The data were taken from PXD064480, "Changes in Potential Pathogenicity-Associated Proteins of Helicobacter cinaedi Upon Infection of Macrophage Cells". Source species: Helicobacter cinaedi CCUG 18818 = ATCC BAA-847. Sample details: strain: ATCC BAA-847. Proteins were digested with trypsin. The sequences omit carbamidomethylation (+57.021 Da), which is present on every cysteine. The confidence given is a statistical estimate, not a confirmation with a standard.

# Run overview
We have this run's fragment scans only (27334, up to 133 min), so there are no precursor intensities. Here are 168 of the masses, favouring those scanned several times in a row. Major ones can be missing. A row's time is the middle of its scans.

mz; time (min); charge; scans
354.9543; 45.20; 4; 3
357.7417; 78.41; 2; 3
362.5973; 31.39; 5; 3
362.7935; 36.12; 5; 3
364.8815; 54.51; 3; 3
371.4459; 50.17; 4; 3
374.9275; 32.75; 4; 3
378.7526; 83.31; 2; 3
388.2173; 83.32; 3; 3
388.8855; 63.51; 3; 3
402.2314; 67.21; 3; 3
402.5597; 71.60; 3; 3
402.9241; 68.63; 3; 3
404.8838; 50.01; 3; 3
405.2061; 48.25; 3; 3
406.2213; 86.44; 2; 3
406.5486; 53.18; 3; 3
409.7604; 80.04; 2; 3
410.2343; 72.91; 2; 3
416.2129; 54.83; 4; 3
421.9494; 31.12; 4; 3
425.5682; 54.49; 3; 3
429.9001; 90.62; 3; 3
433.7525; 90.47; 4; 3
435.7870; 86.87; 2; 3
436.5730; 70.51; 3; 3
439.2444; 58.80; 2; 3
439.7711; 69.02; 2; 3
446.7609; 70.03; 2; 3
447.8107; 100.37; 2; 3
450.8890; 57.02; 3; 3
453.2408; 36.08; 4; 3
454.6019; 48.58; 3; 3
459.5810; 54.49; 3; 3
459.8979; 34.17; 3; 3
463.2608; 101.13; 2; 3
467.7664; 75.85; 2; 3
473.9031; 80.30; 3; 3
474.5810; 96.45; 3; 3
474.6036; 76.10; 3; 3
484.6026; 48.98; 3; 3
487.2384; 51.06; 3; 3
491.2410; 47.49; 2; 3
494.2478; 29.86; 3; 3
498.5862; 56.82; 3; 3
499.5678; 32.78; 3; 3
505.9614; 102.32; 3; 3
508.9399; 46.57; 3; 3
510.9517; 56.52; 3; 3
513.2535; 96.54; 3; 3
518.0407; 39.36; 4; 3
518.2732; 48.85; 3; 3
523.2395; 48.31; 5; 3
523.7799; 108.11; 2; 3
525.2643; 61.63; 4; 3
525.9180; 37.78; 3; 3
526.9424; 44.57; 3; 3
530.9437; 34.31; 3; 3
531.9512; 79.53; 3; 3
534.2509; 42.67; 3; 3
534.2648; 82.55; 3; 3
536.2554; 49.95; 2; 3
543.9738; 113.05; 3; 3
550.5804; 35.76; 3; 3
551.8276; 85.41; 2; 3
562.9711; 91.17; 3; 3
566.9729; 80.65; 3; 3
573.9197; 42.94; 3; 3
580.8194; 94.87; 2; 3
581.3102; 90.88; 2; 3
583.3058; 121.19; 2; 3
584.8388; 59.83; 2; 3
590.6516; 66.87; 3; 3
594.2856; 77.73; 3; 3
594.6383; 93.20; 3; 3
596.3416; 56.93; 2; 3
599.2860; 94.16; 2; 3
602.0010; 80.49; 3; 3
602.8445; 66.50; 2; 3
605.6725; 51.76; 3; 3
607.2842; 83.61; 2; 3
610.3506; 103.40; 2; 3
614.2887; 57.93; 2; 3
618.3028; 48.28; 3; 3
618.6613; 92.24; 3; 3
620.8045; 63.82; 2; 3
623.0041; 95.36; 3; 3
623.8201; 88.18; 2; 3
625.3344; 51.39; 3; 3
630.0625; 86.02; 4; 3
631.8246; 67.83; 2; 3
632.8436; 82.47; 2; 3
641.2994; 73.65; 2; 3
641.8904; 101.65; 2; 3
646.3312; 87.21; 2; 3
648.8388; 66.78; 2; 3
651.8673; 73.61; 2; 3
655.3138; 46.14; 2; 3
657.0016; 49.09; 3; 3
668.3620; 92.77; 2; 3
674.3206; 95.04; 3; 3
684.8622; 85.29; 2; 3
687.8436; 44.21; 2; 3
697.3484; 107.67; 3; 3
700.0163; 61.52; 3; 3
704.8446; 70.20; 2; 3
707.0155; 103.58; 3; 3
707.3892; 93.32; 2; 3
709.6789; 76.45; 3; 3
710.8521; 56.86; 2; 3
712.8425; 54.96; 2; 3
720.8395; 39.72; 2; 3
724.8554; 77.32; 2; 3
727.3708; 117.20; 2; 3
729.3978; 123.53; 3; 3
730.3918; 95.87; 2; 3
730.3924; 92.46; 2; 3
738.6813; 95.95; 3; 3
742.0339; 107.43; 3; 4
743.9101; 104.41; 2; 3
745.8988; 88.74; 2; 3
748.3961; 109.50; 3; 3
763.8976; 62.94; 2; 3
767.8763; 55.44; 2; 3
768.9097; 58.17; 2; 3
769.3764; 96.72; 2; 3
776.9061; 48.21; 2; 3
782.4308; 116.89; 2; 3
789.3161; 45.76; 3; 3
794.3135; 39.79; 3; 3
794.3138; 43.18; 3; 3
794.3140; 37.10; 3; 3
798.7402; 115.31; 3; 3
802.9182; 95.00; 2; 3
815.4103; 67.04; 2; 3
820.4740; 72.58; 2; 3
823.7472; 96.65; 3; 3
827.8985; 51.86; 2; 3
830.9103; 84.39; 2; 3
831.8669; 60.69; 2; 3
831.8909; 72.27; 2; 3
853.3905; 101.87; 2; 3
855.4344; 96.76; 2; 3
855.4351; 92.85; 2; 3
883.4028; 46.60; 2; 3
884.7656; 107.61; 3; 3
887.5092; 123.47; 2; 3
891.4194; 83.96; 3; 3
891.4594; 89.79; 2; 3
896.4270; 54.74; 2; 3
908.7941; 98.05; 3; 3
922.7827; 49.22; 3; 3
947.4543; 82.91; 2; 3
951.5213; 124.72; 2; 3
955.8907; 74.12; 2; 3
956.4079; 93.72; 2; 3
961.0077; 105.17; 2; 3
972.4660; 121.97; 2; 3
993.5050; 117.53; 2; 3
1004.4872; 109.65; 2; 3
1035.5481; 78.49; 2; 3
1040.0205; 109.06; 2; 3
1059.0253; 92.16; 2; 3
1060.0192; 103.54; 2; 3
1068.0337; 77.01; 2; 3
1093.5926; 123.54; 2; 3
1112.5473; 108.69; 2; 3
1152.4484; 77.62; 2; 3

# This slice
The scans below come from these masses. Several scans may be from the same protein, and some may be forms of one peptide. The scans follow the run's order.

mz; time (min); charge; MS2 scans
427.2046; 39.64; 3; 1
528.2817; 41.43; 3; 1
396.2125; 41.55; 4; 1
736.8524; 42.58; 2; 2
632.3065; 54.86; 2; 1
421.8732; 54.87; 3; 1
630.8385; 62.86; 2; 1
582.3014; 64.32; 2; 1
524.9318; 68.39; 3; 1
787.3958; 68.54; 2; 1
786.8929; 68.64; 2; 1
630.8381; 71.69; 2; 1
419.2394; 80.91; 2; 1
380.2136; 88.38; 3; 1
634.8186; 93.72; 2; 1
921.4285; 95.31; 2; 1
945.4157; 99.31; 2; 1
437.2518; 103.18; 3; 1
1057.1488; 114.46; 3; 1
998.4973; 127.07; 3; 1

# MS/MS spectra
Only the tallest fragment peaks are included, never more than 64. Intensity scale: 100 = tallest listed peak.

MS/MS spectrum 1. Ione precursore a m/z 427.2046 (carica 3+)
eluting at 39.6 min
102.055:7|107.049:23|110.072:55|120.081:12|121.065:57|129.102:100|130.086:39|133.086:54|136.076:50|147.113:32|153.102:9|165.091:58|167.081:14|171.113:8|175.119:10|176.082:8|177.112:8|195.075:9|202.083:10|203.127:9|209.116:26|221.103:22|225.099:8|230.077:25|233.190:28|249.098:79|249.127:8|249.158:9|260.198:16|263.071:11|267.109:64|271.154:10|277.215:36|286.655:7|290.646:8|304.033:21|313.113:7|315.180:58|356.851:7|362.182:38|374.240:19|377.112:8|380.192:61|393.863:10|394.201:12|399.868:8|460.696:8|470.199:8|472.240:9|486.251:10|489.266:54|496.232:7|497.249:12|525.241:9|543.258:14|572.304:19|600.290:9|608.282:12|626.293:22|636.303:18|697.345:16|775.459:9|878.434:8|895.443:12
Assignment: EHLYTM(+15.99)DNLK (0.99)
Peak assignments:
m/z 147.113: y1
m/z 260.198: y2
m/z 374.240: y3
m/z 489.266: y4
m/z 636.303: y5
m/z 267.109: b2
m/z 380.192: b3
m/z 543.258: b4
m/z 129.102: y1-H2O
m/z 130.086: y1-NH3
m/z 472.240: y4-NH3
m/z 572.304: y5-CH4SO
m/z 249.098: b2-H2O
m/z 362.182: b3-H2O
m/z 525.241: b4-H2O
m/z 626.293: b5-H2O
m/z 102.055: a1
m/z 202.083: internal DN-CO
m/z 230.077: internal DN
m/z 263.071: internal M(+15.99)D
m/z 377.112: internal M(+15.99)DN
m/z 110.072: Imm-H
m/z 136.076: Imm-Y

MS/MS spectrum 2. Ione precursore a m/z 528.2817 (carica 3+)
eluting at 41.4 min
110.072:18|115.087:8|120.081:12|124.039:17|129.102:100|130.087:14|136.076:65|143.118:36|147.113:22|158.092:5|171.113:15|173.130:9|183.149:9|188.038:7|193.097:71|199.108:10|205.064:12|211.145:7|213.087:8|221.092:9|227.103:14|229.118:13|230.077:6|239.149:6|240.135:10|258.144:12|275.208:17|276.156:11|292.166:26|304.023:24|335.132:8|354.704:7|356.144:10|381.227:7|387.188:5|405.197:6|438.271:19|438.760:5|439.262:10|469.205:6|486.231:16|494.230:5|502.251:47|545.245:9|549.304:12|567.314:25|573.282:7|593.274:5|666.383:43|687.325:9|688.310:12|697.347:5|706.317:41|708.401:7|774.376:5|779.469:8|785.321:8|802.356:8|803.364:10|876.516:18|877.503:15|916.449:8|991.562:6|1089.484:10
Assignment: GYNQKDPLVEYKK picked at isotope +1 (0.99)
Peak assignments:
m/z 147.113: y1
m/z 275.208: y2
m/z 438.271: y3
m/z 567.314: y4
m/z 666.383: y5
m/z 779.469: y6
m/z 876.516: y7
m/z 438.760: y7++
m/z 221.092: b2
m/z 335.132: b3
m/z 706.317: b6
m/z 803.364: b7
m/z 916.449: b8
m/z 129.102: y1-H2O
m/z 130.087: y1-NH3
m/z 549.304: y4-H2O
m/z 381.227: y6-H2O++
m/z 573.282: b5-H2O
m/z 688.310: b6-H2O
m/z 193.097: a2
m/z 183.149: internal PL-CO
m/z 211.145: internal PL
m/z 213.087: internal DP
m/z 229.118: internal VE
m/z 292.166: internal YK
m/z 486.231: internal NQKD
m/z 136.076: Imm-Y
m/z 439.262: y7++ 13C

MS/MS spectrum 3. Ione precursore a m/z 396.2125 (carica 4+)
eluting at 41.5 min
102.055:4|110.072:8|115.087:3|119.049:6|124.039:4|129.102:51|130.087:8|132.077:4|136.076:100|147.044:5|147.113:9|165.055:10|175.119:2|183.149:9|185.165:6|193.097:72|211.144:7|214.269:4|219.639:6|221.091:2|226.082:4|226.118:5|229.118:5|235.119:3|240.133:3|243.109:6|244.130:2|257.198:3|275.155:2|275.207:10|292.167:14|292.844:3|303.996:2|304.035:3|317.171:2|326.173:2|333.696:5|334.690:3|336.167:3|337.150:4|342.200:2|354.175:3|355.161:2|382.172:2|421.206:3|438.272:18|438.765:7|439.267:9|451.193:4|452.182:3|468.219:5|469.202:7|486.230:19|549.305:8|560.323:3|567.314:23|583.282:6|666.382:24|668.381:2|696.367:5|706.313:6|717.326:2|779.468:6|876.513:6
Assignment: GYNQKDPLVEYKK (0.99)
Peak assignments:
m/z 147.113: y1
m/z 275.207: y2
m/z 438.272: y3
m/z 219.639: y3++
m/z 567.314: y4
m/z 666.382: y5
m/z 333.696: y5++
m/z 779.468: y6
m/z 876.513: y7
m/z 438.765: y7++
m/z 292.844: y7+++
m/z 560.323: y9++
m/z 221.091: b2
m/z 706.313: b6
m/z 129.102: y1-H2O
m/z 130.087: y1-NH3
m/z 257.198: y2-H2O
m/z 549.305: y4-H2O
m/z 275.155: y4-H2O++
m/z 193.097: a2
m/z 183.149: internal PL-CO
m/z 211.144: internal PL
m/z 229.118: internal VE
m/z 243.109: internal NQ
m/z 244.130: internal KD
m/z 292.167: internal YK
m/z 326.173: internal DPL
m/z 342.200: internal LVE
m/z 421.206: internal EYK
m/z 486.230: internal NQKD
m/z 102.055: Imm-E
m/z 136.076: Imm-Y

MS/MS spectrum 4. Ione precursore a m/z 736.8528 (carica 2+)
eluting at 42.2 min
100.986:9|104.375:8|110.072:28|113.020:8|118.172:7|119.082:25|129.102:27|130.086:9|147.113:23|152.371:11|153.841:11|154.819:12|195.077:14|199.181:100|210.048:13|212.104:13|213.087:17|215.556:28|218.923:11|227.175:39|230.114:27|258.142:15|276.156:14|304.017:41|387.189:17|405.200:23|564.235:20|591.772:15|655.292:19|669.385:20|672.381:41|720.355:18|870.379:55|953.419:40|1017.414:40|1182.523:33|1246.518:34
Assignment: LITQM(+15.99)SQSYEEK (0.99)
Peak assignments:
m/z 147.113: y1
m/z 276.156: y2
m/z 405.200: y3
m/z 655.292: y5
m/z 870.379: y7
m/z 1017.414: y8
m/z 1246.518: y10
m/z 227.175: b2
m/z 129.102: y1-H2O
m/z 130.086: y1-NH3
m/z 258.142: y2-H2O
m/z 387.189: y3-H2O
m/z 953.419: y8-CH4SO
m/z 564.235: y9-H2O++
m/z 1182.523: y10-CH4SO
m/z 199.181: a2
m/z 212.104: internal TQ-H2O
m/z 230.114: internal TQ

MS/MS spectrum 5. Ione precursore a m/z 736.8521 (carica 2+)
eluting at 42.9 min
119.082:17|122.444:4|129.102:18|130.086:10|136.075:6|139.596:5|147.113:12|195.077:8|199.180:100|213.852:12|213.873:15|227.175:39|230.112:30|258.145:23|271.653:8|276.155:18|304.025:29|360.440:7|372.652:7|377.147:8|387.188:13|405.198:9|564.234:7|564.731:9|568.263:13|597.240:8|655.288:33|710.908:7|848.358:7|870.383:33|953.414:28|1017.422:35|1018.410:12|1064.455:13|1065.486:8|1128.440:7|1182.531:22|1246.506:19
The same precursor as scan 4. Recurring here: that scan's b2, y1, y2, y3, y5, y7, y8 and y10.
Assignment: LITQM(+15.99)SQSYEEK (0.99)
Peak assignments:
m/z 147.113: y1
m/z 276.155: y2
m/z 405.198: y3
m/z 568.263: y4
m/z 655.288: y5
m/z 870.383: y7
m/z 1017.422: y8
m/z 1246.506: y10
m/z 227.175: b2
m/z 129.102: y1-H2O
m/z 130.086: y1-NH3
m/z 258.145: y2-H2O
m/z 387.188: y3-H2O
m/z 1128.440: y9-NH3
m/z 564.234: y9-H2O++
m/z 564.731: y9-NH3++
m/z 1182.531: y10-CH4SO
m/z 199.180: a2
m/z 230.112: internal TQ
m/z 377.147: internal TQM(+15.99)
m/z 136.075: Imm-Y

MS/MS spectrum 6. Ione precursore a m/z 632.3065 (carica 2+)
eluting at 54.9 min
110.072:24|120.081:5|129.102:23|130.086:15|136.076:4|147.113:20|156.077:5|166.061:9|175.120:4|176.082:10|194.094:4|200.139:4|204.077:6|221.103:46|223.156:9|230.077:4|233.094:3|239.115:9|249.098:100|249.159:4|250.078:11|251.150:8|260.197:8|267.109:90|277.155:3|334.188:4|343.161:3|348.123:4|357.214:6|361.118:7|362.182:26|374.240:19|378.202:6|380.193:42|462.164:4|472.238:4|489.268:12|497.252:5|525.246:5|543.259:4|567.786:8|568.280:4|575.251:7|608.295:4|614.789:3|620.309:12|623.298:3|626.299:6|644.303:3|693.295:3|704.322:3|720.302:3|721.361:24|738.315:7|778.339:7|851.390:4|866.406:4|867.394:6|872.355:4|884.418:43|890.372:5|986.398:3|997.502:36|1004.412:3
Compared with scan 1, this peptide measures about 15.99 Da lighter. Shared peaks include that scan's b2, b3, b4, y1, y2, y3 and y4. Moved by the same mass: scan 1's y5 to 620.309.
Assignment: EHLYTMDNLK (0.99)
Peak assignments:
m/z 147.113: y1
m/z 260.197: y2
m/z 374.240: y3
m/z 489.268: y4
m/z 620.309: y5
m/z 721.361: y6
m/z 884.418: y7
m/z 997.502: y8
m/z 567.786: y9++
m/z 267.109: b2
m/z 380.193: b3
m/z 543.259: b4
m/z 644.303: b5
m/z 890.372: b7
m/z 1004.412: b8
m/z 129.102: y1-H2O
m/z 130.086: y1-NH3
m/z 357.214: y3-NH3
m/z 472.238: y4-NH3
m/z 704.322: y6-NH3
m/z 866.406: y7-H2O
m/z 867.394: y7-NH3
m/z 249.098: b2-H2O
m/z 362.182: b3-H2O
m/z 525.246: b4-H2O
m/z 626.299: b5-H2O
m/z 872.355: b7-H2O
m/z 986.398: b8-H2O
m/z 239.115: a2
m/z 623.298: prec-H2O++
m/z 223.156: internal HL-CO
m/z 230.077: internal DN
m/z 233.094: internal TM
m/z 249.159: internal LY-CO
m/z 251.150: internal HL
m/z 277.155: internal LY
m/z 343.161: internal DNL
m/z 348.123: internal TMD
m/z 361.118: internal MDN
m/z 378.202: internal LYT
m/z 462.164: internal TMDN
m/z 110.072: Imm-H
m/z 136.076: Imm-Y

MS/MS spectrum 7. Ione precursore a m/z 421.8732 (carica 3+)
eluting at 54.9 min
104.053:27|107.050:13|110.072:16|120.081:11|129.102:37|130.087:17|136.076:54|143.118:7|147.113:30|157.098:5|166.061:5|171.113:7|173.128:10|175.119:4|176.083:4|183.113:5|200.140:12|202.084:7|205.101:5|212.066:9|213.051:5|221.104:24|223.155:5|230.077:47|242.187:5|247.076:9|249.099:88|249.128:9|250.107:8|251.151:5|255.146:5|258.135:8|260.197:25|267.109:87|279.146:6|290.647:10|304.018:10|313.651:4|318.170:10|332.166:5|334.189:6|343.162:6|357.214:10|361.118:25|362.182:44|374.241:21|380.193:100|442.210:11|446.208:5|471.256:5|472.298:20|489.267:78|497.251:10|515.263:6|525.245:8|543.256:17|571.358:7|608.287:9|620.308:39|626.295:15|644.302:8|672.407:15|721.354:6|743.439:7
Same neutral mass as scan 6, in a different charge state and at about the same time. Shared peaks include that scan's b4, b5, y1, y2, y3, y4, y5 and y6.
Assignment: EHLYTMDNLK (0.99)
Peak assignments:
m/z 147.113: y1
m/z 260.197: y2
m/z 374.241: y3
m/z 489.267: y4
m/z 620.308: y5
m/z 721.354: y6
m/z 267.109: b2
m/z 380.193: b3
m/z 543.256: b4
m/z 644.302: b5
m/z 129.102: y1-H2O
m/z 130.087: y1-NH3
m/z 242.187: y2-H2O
m/z 357.214: y3-NH3
m/z 471.256: y4-H2O
m/z 249.099: b2-H2O
m/z 362.182: b3-H2O
m/z 525.245: b4-H2O
m/z 626.295: b5-H2O
m/z 313.651: b5-H2O++
m/z 515.263: a4
m/z 202.084: internal DN-CO
m/z 223.155: internal HL-CO
m/z 230.077: internal DN
m/z 247.076: internal MD
m/z 251.151: internal HL
m/z 343.162: internal DNL
m/z 361.118: internal MDN
m/z 104.053: Imm-M
m/z 110.072: Imm-H
m/z 136.076: Imm-Y

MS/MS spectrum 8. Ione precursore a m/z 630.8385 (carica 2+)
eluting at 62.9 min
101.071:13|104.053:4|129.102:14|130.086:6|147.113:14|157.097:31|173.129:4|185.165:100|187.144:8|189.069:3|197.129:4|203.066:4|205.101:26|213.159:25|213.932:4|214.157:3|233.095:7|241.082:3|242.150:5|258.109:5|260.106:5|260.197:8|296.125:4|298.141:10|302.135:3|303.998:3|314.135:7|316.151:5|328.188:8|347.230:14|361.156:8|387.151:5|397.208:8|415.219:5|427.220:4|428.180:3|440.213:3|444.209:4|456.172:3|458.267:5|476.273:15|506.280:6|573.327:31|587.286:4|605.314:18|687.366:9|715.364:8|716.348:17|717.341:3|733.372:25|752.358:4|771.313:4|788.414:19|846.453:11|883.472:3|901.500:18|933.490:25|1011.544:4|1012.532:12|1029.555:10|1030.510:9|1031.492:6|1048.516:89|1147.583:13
Assignment: LVDSIQEESLK (0.99)
Peak assignments:
m/z 147.113: y1
m/z 260.197: y2
m/z 347.230: y3
m/z 476.273: y4
m/z 605.314: y5
m/z 733.372: y6
m/z 846.453: y7
m/z 933.490: y8
m/z 1048.516: y9
m/z 1147.583: y10
m/z 213.159: b2
m/z 328.188: b3
m/z 415.219: b4
m/z 129.102: y1-H2O
m/z 130.086: y1-NH3
m/z 715.364: y6-H2O
m/z 716.348: y6-NH3
m/z 1030.510: y9-H2O
m/z 1031.492: y9-NH3
m/z 397.208: b4-H2O
m/z 185.165: a2
m/z 203.066: internal DS
m/z 214.157: internal IQ-CO
m/z 242.150: internal IQ
m/z 258.109: internal QE
m/z 298.141: internal DSI-H2O
m/z 302.135: internal VDS
m/z 316.151: internal DSI
m/z 387.151: internal QEE
m/z 444.209: internal DSIQ
m/z 101.071: Imm-Q
Likely also present: TMQLTNPSEIK/2 at m/z 631.33, with b2 233.095, b3 361.156, y5 573.327, y6 687.366, y7 788.414, y8 901.500, y9 1029.555

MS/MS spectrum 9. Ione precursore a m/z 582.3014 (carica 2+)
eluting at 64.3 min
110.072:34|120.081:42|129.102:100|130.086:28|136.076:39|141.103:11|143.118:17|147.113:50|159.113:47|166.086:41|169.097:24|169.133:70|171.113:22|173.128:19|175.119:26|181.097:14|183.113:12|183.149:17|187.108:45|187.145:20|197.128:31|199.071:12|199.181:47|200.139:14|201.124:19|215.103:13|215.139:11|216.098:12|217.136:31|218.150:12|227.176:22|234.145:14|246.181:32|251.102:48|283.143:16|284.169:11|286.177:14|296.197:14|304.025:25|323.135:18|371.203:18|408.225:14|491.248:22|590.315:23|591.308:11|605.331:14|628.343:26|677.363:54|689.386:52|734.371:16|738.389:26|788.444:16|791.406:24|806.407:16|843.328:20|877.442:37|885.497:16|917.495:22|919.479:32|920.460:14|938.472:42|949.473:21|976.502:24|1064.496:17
Assignment: DYPVVVGEASK (0.98)
Peak assignments:
m/z 147.113: y1
m/z 234.145: y2
m/z 491.248: y5
m/z 590.315: y6
m/z 689.386: y7
m/z 788.444: y8
m/z 885.497: y9
m/z 129.102: y1-H2O
m/z 130.086: y1-NH3
m/z 251.102: a2
m/z 136.076: Imm-Y

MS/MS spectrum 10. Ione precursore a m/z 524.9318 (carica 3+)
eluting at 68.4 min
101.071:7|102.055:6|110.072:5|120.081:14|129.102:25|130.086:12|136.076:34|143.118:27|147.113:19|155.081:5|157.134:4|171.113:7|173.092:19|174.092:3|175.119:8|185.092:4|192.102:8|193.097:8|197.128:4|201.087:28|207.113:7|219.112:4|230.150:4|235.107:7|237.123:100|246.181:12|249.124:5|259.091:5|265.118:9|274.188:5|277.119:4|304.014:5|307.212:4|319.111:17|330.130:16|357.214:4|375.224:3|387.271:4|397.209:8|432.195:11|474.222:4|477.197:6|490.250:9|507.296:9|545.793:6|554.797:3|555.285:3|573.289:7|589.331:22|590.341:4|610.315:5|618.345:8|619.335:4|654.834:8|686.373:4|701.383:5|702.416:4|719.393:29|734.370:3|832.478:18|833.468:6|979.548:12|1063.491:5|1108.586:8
Assignment: TYAEEFITKDEVK (0.99)
Peak assignments:
m/z 147.113: y1
m/z 246.181: y2
m/z 375.224: y3
m/z 490.250: y4
m/z 618.345: y5
m/z 719.393: y6
m/z 832.478: y7
m/z 979.548: y8
m/z 1108.586: y9
m/z 554.797: y9++
m/z 654.834: y11++
m/z 265.118: b2
m/z 129.102: y1-H2O
m/z 130.086: y1-NH3
m/z 357.214: y3-H2O
m/z 701.383: y6-H2O
m/z 545.793: y9-H2O++
m/z 610.315: y10-H2O++
m/z 237.123: a2
m/z 173.092: internal AE-CO
m/z 201.087: internal AE
m/z 207.113: internal YA-CO
m/z 230.150: internal TK
m/z 235.107: internal YA
m/z 249.124: internal EF-CO
m/z 259.091: internal EE
m/z 277.119: internal EF
m/z 330.130: internal AEE
m/z 474.222: internal TKDE
m/z 477.197: internal AEEF
m/z 102.055: Imm-E
m/z 120.081: Imm-F
m/z 136.076: Imm-Y

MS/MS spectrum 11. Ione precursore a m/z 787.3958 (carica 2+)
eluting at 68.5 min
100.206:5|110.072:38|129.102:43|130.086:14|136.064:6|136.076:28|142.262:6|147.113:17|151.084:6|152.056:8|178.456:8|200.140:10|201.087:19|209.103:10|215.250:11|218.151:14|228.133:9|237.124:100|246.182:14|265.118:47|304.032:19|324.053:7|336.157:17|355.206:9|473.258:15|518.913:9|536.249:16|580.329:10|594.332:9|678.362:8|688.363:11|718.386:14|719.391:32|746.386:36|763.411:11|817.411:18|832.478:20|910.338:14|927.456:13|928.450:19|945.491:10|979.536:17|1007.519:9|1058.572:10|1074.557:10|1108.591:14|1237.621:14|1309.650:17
Assignment: TYAEEFITKDEVK picked at isotope +1 (0.99)
Peak assignments:
m/z 147.113: y1
m/z 246.182: y2
m/z 719.391: y6
m/z 832.478: y7
m/z 979.536: y8
m/z 1108.591: y9
m/z 1237.621: y10
m/z 265.118: b2
m/z 336.157: b3
m/z 129.102: y1-H2O
m/z 130.086: y1-NH3
m/z 237.124: a2
m/z 201.087: internal AE
m/z 136.076: Imm-Y

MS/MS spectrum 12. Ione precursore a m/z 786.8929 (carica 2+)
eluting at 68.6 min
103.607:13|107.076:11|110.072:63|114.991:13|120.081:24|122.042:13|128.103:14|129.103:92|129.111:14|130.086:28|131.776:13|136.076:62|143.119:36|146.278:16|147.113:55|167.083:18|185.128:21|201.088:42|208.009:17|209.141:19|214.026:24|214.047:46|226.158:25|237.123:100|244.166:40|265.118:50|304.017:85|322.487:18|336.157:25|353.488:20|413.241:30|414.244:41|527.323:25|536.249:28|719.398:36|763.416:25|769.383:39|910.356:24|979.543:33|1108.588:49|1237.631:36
Same neutral mass as scan 10, in a different charge state and at about the same time. The peaks in common include that scan's b2, y1, y6, y8 and y9.
Assignment: TYAEEFITKDEVK (0.99)
Peak assignments:
m/z 147.113: y1
m/z 719.398: y6
m/z 979.543: y8
m/z 1108.588: y9
m/z 1237.631: y10
m/z 265.118: b2
m/z 336.157: b3
m/z 129.103: y1-H2O
m/z 130.086: y1-NH3
m/z 237.123: a2
m/z 120.081: Imm-F
m/z 136.076: Imm-Y

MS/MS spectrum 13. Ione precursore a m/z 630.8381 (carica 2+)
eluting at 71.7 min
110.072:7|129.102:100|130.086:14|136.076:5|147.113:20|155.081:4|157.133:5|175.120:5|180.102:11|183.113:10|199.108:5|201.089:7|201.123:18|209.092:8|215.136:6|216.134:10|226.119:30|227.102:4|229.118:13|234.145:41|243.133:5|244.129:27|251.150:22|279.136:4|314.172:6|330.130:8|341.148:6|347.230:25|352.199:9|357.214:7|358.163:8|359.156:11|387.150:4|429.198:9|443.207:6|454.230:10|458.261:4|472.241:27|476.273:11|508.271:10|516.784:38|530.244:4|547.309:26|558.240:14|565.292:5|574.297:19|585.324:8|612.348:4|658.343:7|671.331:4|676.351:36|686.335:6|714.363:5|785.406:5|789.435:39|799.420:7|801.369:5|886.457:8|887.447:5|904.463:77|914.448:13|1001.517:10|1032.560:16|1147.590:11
Assignment: LVDSIQEESLK (0.45); LDVSIQEESLK (0.30); DIVITQDELSK (0.15); something else (0.10)
Peak assignments under the best match:
m/z 147.113: y1
m/z 347.230: y3
m/z 476.273: y4
m/z 1147.590: y10
m/z 574.297: y10++
m/z 785.406: b7
m/z 914.448: b8
m/z 129.102: y1-H2O
m/z 130.086: y1-NH3
m/z 458.261: y4-H2O
m/z 565.292: y10-H2O++
m/z 886.457: a8

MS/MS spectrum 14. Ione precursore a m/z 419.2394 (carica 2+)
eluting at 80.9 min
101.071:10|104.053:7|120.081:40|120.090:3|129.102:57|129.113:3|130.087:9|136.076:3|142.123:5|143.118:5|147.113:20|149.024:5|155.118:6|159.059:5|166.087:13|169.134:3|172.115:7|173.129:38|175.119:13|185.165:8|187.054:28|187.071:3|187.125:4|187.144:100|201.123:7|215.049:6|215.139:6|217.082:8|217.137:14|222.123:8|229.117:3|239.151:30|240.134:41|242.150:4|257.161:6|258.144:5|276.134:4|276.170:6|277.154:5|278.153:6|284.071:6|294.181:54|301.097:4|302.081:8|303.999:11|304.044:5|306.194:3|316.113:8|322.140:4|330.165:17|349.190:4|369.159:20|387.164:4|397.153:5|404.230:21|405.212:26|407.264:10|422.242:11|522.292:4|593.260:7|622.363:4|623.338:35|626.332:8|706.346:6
Assignment: TITDIFK (0.99)
Peak assignments:
m/z 147.113: y1
m/z 294.181: y2
m/z 407.264: y3
m/z 522.292: y4
m/z 623.338: y5
m/z 215.139: b2
m/z 129.102: y1-H2O
m/z 130.087: y1-NH3
m/z 276.170: y2-H2O
m/z 277.154: y2-NH3
m/z 187.144: a2
m/z 330.165: internal ITD
m/z 120.081: Imm-F

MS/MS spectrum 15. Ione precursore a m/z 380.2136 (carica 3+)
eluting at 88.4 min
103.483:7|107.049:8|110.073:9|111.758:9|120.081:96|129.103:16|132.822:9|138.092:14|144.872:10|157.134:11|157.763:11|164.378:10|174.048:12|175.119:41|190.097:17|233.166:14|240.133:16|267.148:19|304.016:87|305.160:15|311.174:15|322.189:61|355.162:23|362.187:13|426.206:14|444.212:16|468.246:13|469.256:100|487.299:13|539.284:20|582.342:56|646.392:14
Assignment: EKDLALFFR (0.95)
Peak assignments:
m/z 175.119: y1
m/z 322.189: y2
m/z 469.256: y3
m/z 582.342: y4
m/z 305.160: y2-NH3
m/z 240.133: b2-H2O
m/z 355.162: b3-H2O
m/z 468.246: b4-H2O
m/z 539.284: b5-H2O
m/z 120.081: Imm-F

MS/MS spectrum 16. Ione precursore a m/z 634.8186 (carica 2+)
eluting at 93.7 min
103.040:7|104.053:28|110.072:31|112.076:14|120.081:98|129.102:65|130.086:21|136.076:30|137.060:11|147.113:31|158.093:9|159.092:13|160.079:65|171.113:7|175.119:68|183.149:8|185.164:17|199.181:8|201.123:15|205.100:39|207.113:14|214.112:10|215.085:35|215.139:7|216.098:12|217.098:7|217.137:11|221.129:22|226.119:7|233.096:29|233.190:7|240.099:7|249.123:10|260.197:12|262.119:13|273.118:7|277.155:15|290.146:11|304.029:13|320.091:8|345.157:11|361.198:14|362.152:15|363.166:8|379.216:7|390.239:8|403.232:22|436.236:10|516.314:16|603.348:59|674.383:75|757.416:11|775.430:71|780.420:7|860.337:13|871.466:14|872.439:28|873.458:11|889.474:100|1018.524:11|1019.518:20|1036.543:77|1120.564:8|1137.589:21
Assignment: MTFNTASILDR (0.99)
Peak assignments:
m/z 175.119: y1
m/z 290.146: y2
m/z 403.232: y3
m/z 516.314: y4
m/z 603.348: y5
m/z 674.383: y6
m/z 775.430: y7
m/z 889.474: y8
m/z 1036.543: y9
m/z 1137.589: y10
m/z 233.096: b2
m/z 158.093: y1-NH3
m/z 273.118: y2-NH3
m/z 757.416: y7-H2O
m/z 379.216: y7-H2O++
m/z 871.466: y8-H2O
m/z 436.236: y8-H2O++
m/z 1018.524: y9-H2O
m/z 1019.518: y9-NH3
m/z 1120.564: y10-NH3
m/z 215.085: b2-H2O
m/z 362.152: b3-H2O
m/z 205.100: a2
m/z 201.123: internal SI
m/z 216.098: internal NT
m/z 221.129: internal TF-CO
m/z 249.123: internal TF
m/z 262.119: internal FN
m/z 345.157: internal TFN-H2O
m/z 363.166: internal TFN
m/z 104.053: Imm-M
m/z 120.081: Imm-F

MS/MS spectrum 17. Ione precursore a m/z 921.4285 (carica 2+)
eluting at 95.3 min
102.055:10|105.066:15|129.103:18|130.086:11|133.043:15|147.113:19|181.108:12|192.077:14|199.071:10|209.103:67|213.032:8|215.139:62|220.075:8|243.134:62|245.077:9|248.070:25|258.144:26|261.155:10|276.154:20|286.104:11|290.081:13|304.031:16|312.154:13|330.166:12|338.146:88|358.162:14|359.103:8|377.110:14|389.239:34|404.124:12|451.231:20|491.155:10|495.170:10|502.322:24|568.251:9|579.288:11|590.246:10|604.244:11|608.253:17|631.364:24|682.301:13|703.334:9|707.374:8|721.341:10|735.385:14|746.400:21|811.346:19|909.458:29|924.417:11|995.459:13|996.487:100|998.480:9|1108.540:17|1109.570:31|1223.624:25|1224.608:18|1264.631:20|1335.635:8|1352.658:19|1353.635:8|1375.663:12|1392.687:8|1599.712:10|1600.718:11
Assignment: LESCENLSYDELLEK (0.99)
Peak assignments:
m/z 147.113: y1
m/z 276.154: y2
m/z 389.239: y3
m/z 502.322: y4
m/z 631.364: y5
m/z 746.400: y6
m/z 909.458: y7
m/z 996.487: y8
m/z 1109.570: y9
m/z 1223.624: y10
m/z 1352.658: y11
m/z 1599.712: y13
m/z 243.134: b2
m/z 330.166: b3
m/z 129.103: y1-H2O
m/z 130.086: y1-NH3
m/z 258.144: y2-H2O
m/z 1335.635: y11-NH3
m/z 312.154: b3-H2O
m/z 215.139: a2
m/z 220.075: internal SC-CO
m/z 245.077: internal DE
m/z 248.070: internal SC
m/z 290.081: internal CE
m/z 358.162: internal DEL
m/z 359.103: internal ESC-H2O
m/z 377.110: internal ESC
m/z 404.124: internal CEN
m/z 491.155: internal SCEN
m/z 495.170: internal SYDE
m/z 102.055: Imm-E
m/z 133.043: Imm-C(cam)
m/z 1600.718: y13 13C

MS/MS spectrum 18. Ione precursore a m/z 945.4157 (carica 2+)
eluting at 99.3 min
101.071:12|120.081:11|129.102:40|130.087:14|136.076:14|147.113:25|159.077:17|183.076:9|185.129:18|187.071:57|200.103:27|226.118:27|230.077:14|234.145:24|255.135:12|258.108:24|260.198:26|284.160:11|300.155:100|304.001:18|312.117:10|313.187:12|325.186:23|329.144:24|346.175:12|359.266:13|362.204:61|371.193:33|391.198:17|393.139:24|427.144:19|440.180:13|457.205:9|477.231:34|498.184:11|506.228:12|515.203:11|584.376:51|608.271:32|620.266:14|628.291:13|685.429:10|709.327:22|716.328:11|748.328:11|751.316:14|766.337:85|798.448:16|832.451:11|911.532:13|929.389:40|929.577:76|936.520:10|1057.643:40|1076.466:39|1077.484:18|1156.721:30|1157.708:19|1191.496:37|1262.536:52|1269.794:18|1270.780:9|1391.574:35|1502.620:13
Assignment: DALAQEADFYGTMDGASK (0.99)
Peak assignments:
m/z 147.113: y1
m/z 234.145: y2
m/z 362.204: y4
m/z 477.231: y5
m/z 608.271: y6
m/z 766.337: y8
m/z 1076.466: y10
m/z 1191.496: y11
m/z 1262.536: y12
m/z 1391.574: y13
m/z 187.071: b2
m/z 300.155: b3
m/z 371.193: b4
m/z 628.291: b6
m/z 129.102: y1-H2O
m/z 130.087: y1-NH3
m/z 748.328: y8-H2O
m/z 1502.620: y14-NH3
m/z 751.316: y14-H2O++
m/z 159.077: a2
m/z 185.129: internal AL
m/z 200.103: internal AQ
m/z 258.108: internal QE
m/z 313.187: internal LAQ
m/z 329.144: internal AQE
m/z 101.071: Imm-Q
m/z 120.081: Imm-F
m/z 136.076: Imm-Y

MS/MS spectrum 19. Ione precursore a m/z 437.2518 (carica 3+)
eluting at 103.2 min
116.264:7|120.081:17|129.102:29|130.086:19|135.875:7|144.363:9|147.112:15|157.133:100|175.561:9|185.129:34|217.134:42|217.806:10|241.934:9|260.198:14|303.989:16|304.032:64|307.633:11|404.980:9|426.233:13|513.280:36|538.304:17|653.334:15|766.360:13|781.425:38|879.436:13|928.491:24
Assignment: AIVPFKDFMIK picked at isotope +1 (0.99)
Peak assignments:
m/z 147.112: y1
m/z 260.198: y2
m/z 538.304: y4
m/z 653.334: y5
m/z 781.425: y6
m/z 928.491: y7
m/z 513.280: y8++
m/z 185.129: b2
m/z 129.102: y1-H2O
m/z 130.086: y1-NH3
m/z 157.133: a2
m/z 766.360: internal PFKDFM
m/z 120.081: Imm-F

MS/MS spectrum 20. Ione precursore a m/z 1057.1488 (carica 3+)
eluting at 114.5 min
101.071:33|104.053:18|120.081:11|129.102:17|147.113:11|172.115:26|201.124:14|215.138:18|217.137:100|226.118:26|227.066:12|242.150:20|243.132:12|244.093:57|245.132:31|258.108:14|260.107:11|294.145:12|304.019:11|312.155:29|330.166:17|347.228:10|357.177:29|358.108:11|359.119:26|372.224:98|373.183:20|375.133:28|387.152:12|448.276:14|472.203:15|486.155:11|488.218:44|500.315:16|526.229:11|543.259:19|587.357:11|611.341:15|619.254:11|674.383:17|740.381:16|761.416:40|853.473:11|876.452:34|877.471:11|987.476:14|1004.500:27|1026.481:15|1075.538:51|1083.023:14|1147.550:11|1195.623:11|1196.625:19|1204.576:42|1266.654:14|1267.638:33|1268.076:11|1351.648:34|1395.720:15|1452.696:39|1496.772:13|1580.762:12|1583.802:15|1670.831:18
Assignment: MLQDMQEELNEDLQTFEAQDSSSKPQK (0.99)
Peak assignments:
m/z 147.113: y1
m/z 372.224: y3
m/z 500.315: y4
m/z 587.357: y5
m/z 674.383: y6
m/z 761.416: y7
m/z 1004.500: y9
m/z 1075.538: y10
m/z 1204.576: y11
m/z 1351.648: y12
m/z 1452.696: y13
m/z 1580.762: y14
m/z 1026.481: y18++
m/z 1083.023: y19++
m/z 1147.550: y20++
m/z 245.132: b2
m/z 488.218: b4
m/z 619.254: b5
m/z 129.102: y1-H2O
m/z 242.150: y4-NH3++
m/z 987.476: y9-NH3
m/z 217.137: a2
m/z 226.118: internal PQ
m/z 244.093: internal QD
m/z 258.108: internal QE
m/z 260.107: internal MQ
m/z 357.177: internal LQD
m/z 359.119: internal NED
m/z 375.133: internal QDM
m/z 387.152: internal QEE
m/z 472.203: internal LNED
m/z 101.071: Imm-Q
m/z 104.053: Imm-M
m/z 120.081: Imm-F
Likely also present: ELSLSSTQADNLLEYTSIK/2 at m/z 1056.54, with b2 243.132, b3 330.166, y3 347.228, y4 448.276, y5 611.341, y6 740.381, y10 1195.623, y11 1266.654

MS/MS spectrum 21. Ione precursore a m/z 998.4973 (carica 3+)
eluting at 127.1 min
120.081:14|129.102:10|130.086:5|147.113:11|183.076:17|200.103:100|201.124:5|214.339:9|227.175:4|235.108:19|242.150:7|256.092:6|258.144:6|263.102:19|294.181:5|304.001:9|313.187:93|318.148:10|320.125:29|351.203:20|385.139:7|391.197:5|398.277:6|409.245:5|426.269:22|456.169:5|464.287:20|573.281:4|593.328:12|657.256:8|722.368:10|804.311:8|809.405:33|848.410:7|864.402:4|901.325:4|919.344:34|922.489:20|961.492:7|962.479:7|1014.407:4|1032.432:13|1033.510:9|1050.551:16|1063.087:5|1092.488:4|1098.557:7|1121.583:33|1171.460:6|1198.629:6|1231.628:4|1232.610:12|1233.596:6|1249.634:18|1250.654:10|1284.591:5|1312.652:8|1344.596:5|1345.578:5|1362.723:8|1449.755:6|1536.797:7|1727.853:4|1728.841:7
Assignment: AQILPGDDASNFDLSSLQAQLSEELGFK (0.99)
Peak assignments:
m/z 147.113: y1
m/z 294.181: y2
m/z 351.203: y3
m/z 464.287: y4
m/z 593.328: y5
m/z 722.368: y6
m/z 809.405: y7
m/z 922.489: y8
m/z 1050.551: y9
m/z 1121.583: y10
m/z 1249.634: y11
m/z 1362.723: y12
m/z 1449.755: y13
m/z 1536.797: y14
m/z 1284.591: y24++
m/z 200.103: b2
m/z 313.187: b3
m/z 426.269: b4
m/z 1344.596: b13
m/z 129.102: y1-H2O
m/z 130.086: y1-NH3
m/z 1033.510: y9-NH3
m/z 1231.628: y11-H2O
m/z 1232.610: y11-NH3
m/z 183.076: b2-NH3
m/z 409.245: b4-NH3
m/z 864.402: b9-NH3
m/z 398.277: a4
m/z 201.124: internal LS
m/z 227.175: internal IL
m/z 235.108: internal FD-CO
m/z 242.150: internal QI
m/z 263.102: internal FD
m/z 456.169: internal PGDDA
m/z 120.081: Imm-F

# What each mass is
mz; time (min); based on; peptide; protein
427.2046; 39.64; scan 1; EHLYTM(+15.99)DNLK; secA
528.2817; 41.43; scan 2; GYNQKDPLVEYKK picked at isotope +1; secA
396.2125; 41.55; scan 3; GYNQKDPLVEYKK; secA
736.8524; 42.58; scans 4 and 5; LITQM(+15.99)SQSYEEK; secA
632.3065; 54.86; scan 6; EHLYTMDNLK; secA
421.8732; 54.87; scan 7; EHLYTMDNLK; secA
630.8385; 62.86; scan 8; LVDSIQEESLK; flhA
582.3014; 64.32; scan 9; DYPVVVGEASK; flhA
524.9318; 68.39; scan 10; TYAEEFITKDEVK; flhA
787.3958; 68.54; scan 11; TYAEEFITKDEVK picked at isotope +1; flhA
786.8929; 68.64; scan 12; TYAEEFITKDEVK; flhA
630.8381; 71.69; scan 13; LVDSIQEESLK (only a guess); flhA, if the peptide is right
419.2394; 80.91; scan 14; TITDIFK; flhA
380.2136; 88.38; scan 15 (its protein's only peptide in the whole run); EKDLALFFR; fliP (rests on one peptide)
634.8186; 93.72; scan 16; MTFNTASILDR; flhA
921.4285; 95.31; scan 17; LESCENLSYDELLEK; secA
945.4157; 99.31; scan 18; DALAQEADFYGTMDGASK; flhA
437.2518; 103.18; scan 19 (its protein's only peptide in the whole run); AIVPFKDFMIK picked at isotope +1; fliP (rests on one peptide)
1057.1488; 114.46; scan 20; MLQDMQEELNEDLQTFEAQDSSSKPQK; secA
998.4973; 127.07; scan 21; AQILPGDDASNFDLSSLQAQLSEELGFK; secA

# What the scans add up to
- Scans 1, 2, 3, 4, 5, 6, 7, 17, 20 and 21: 6 peptides of Protein translocase subunit SecA (secA, A0AAI8MM41). These scans cover residues 647-701, 728-737, 744-756 and 793-819 of its 851 residues.
- Scans 8, 9, 10, 11, 12, 14, 16 and 18: 6 peptides of Flagellar biosynthesis protein FlhA (flhA, A0ABN0B812). These scans cover residues 1-11, 189-206, 535-547, 556-566, 621-627 and 669-679 of its 734 residues. Scan 13 may belong here too.
- Scans 15 and 19: 2 peptides of Flagellar biosynthetic protein FliP (fliP, A0AAI8MH74). These scans cover residues 160-170 and 174-182 of its 274 residues.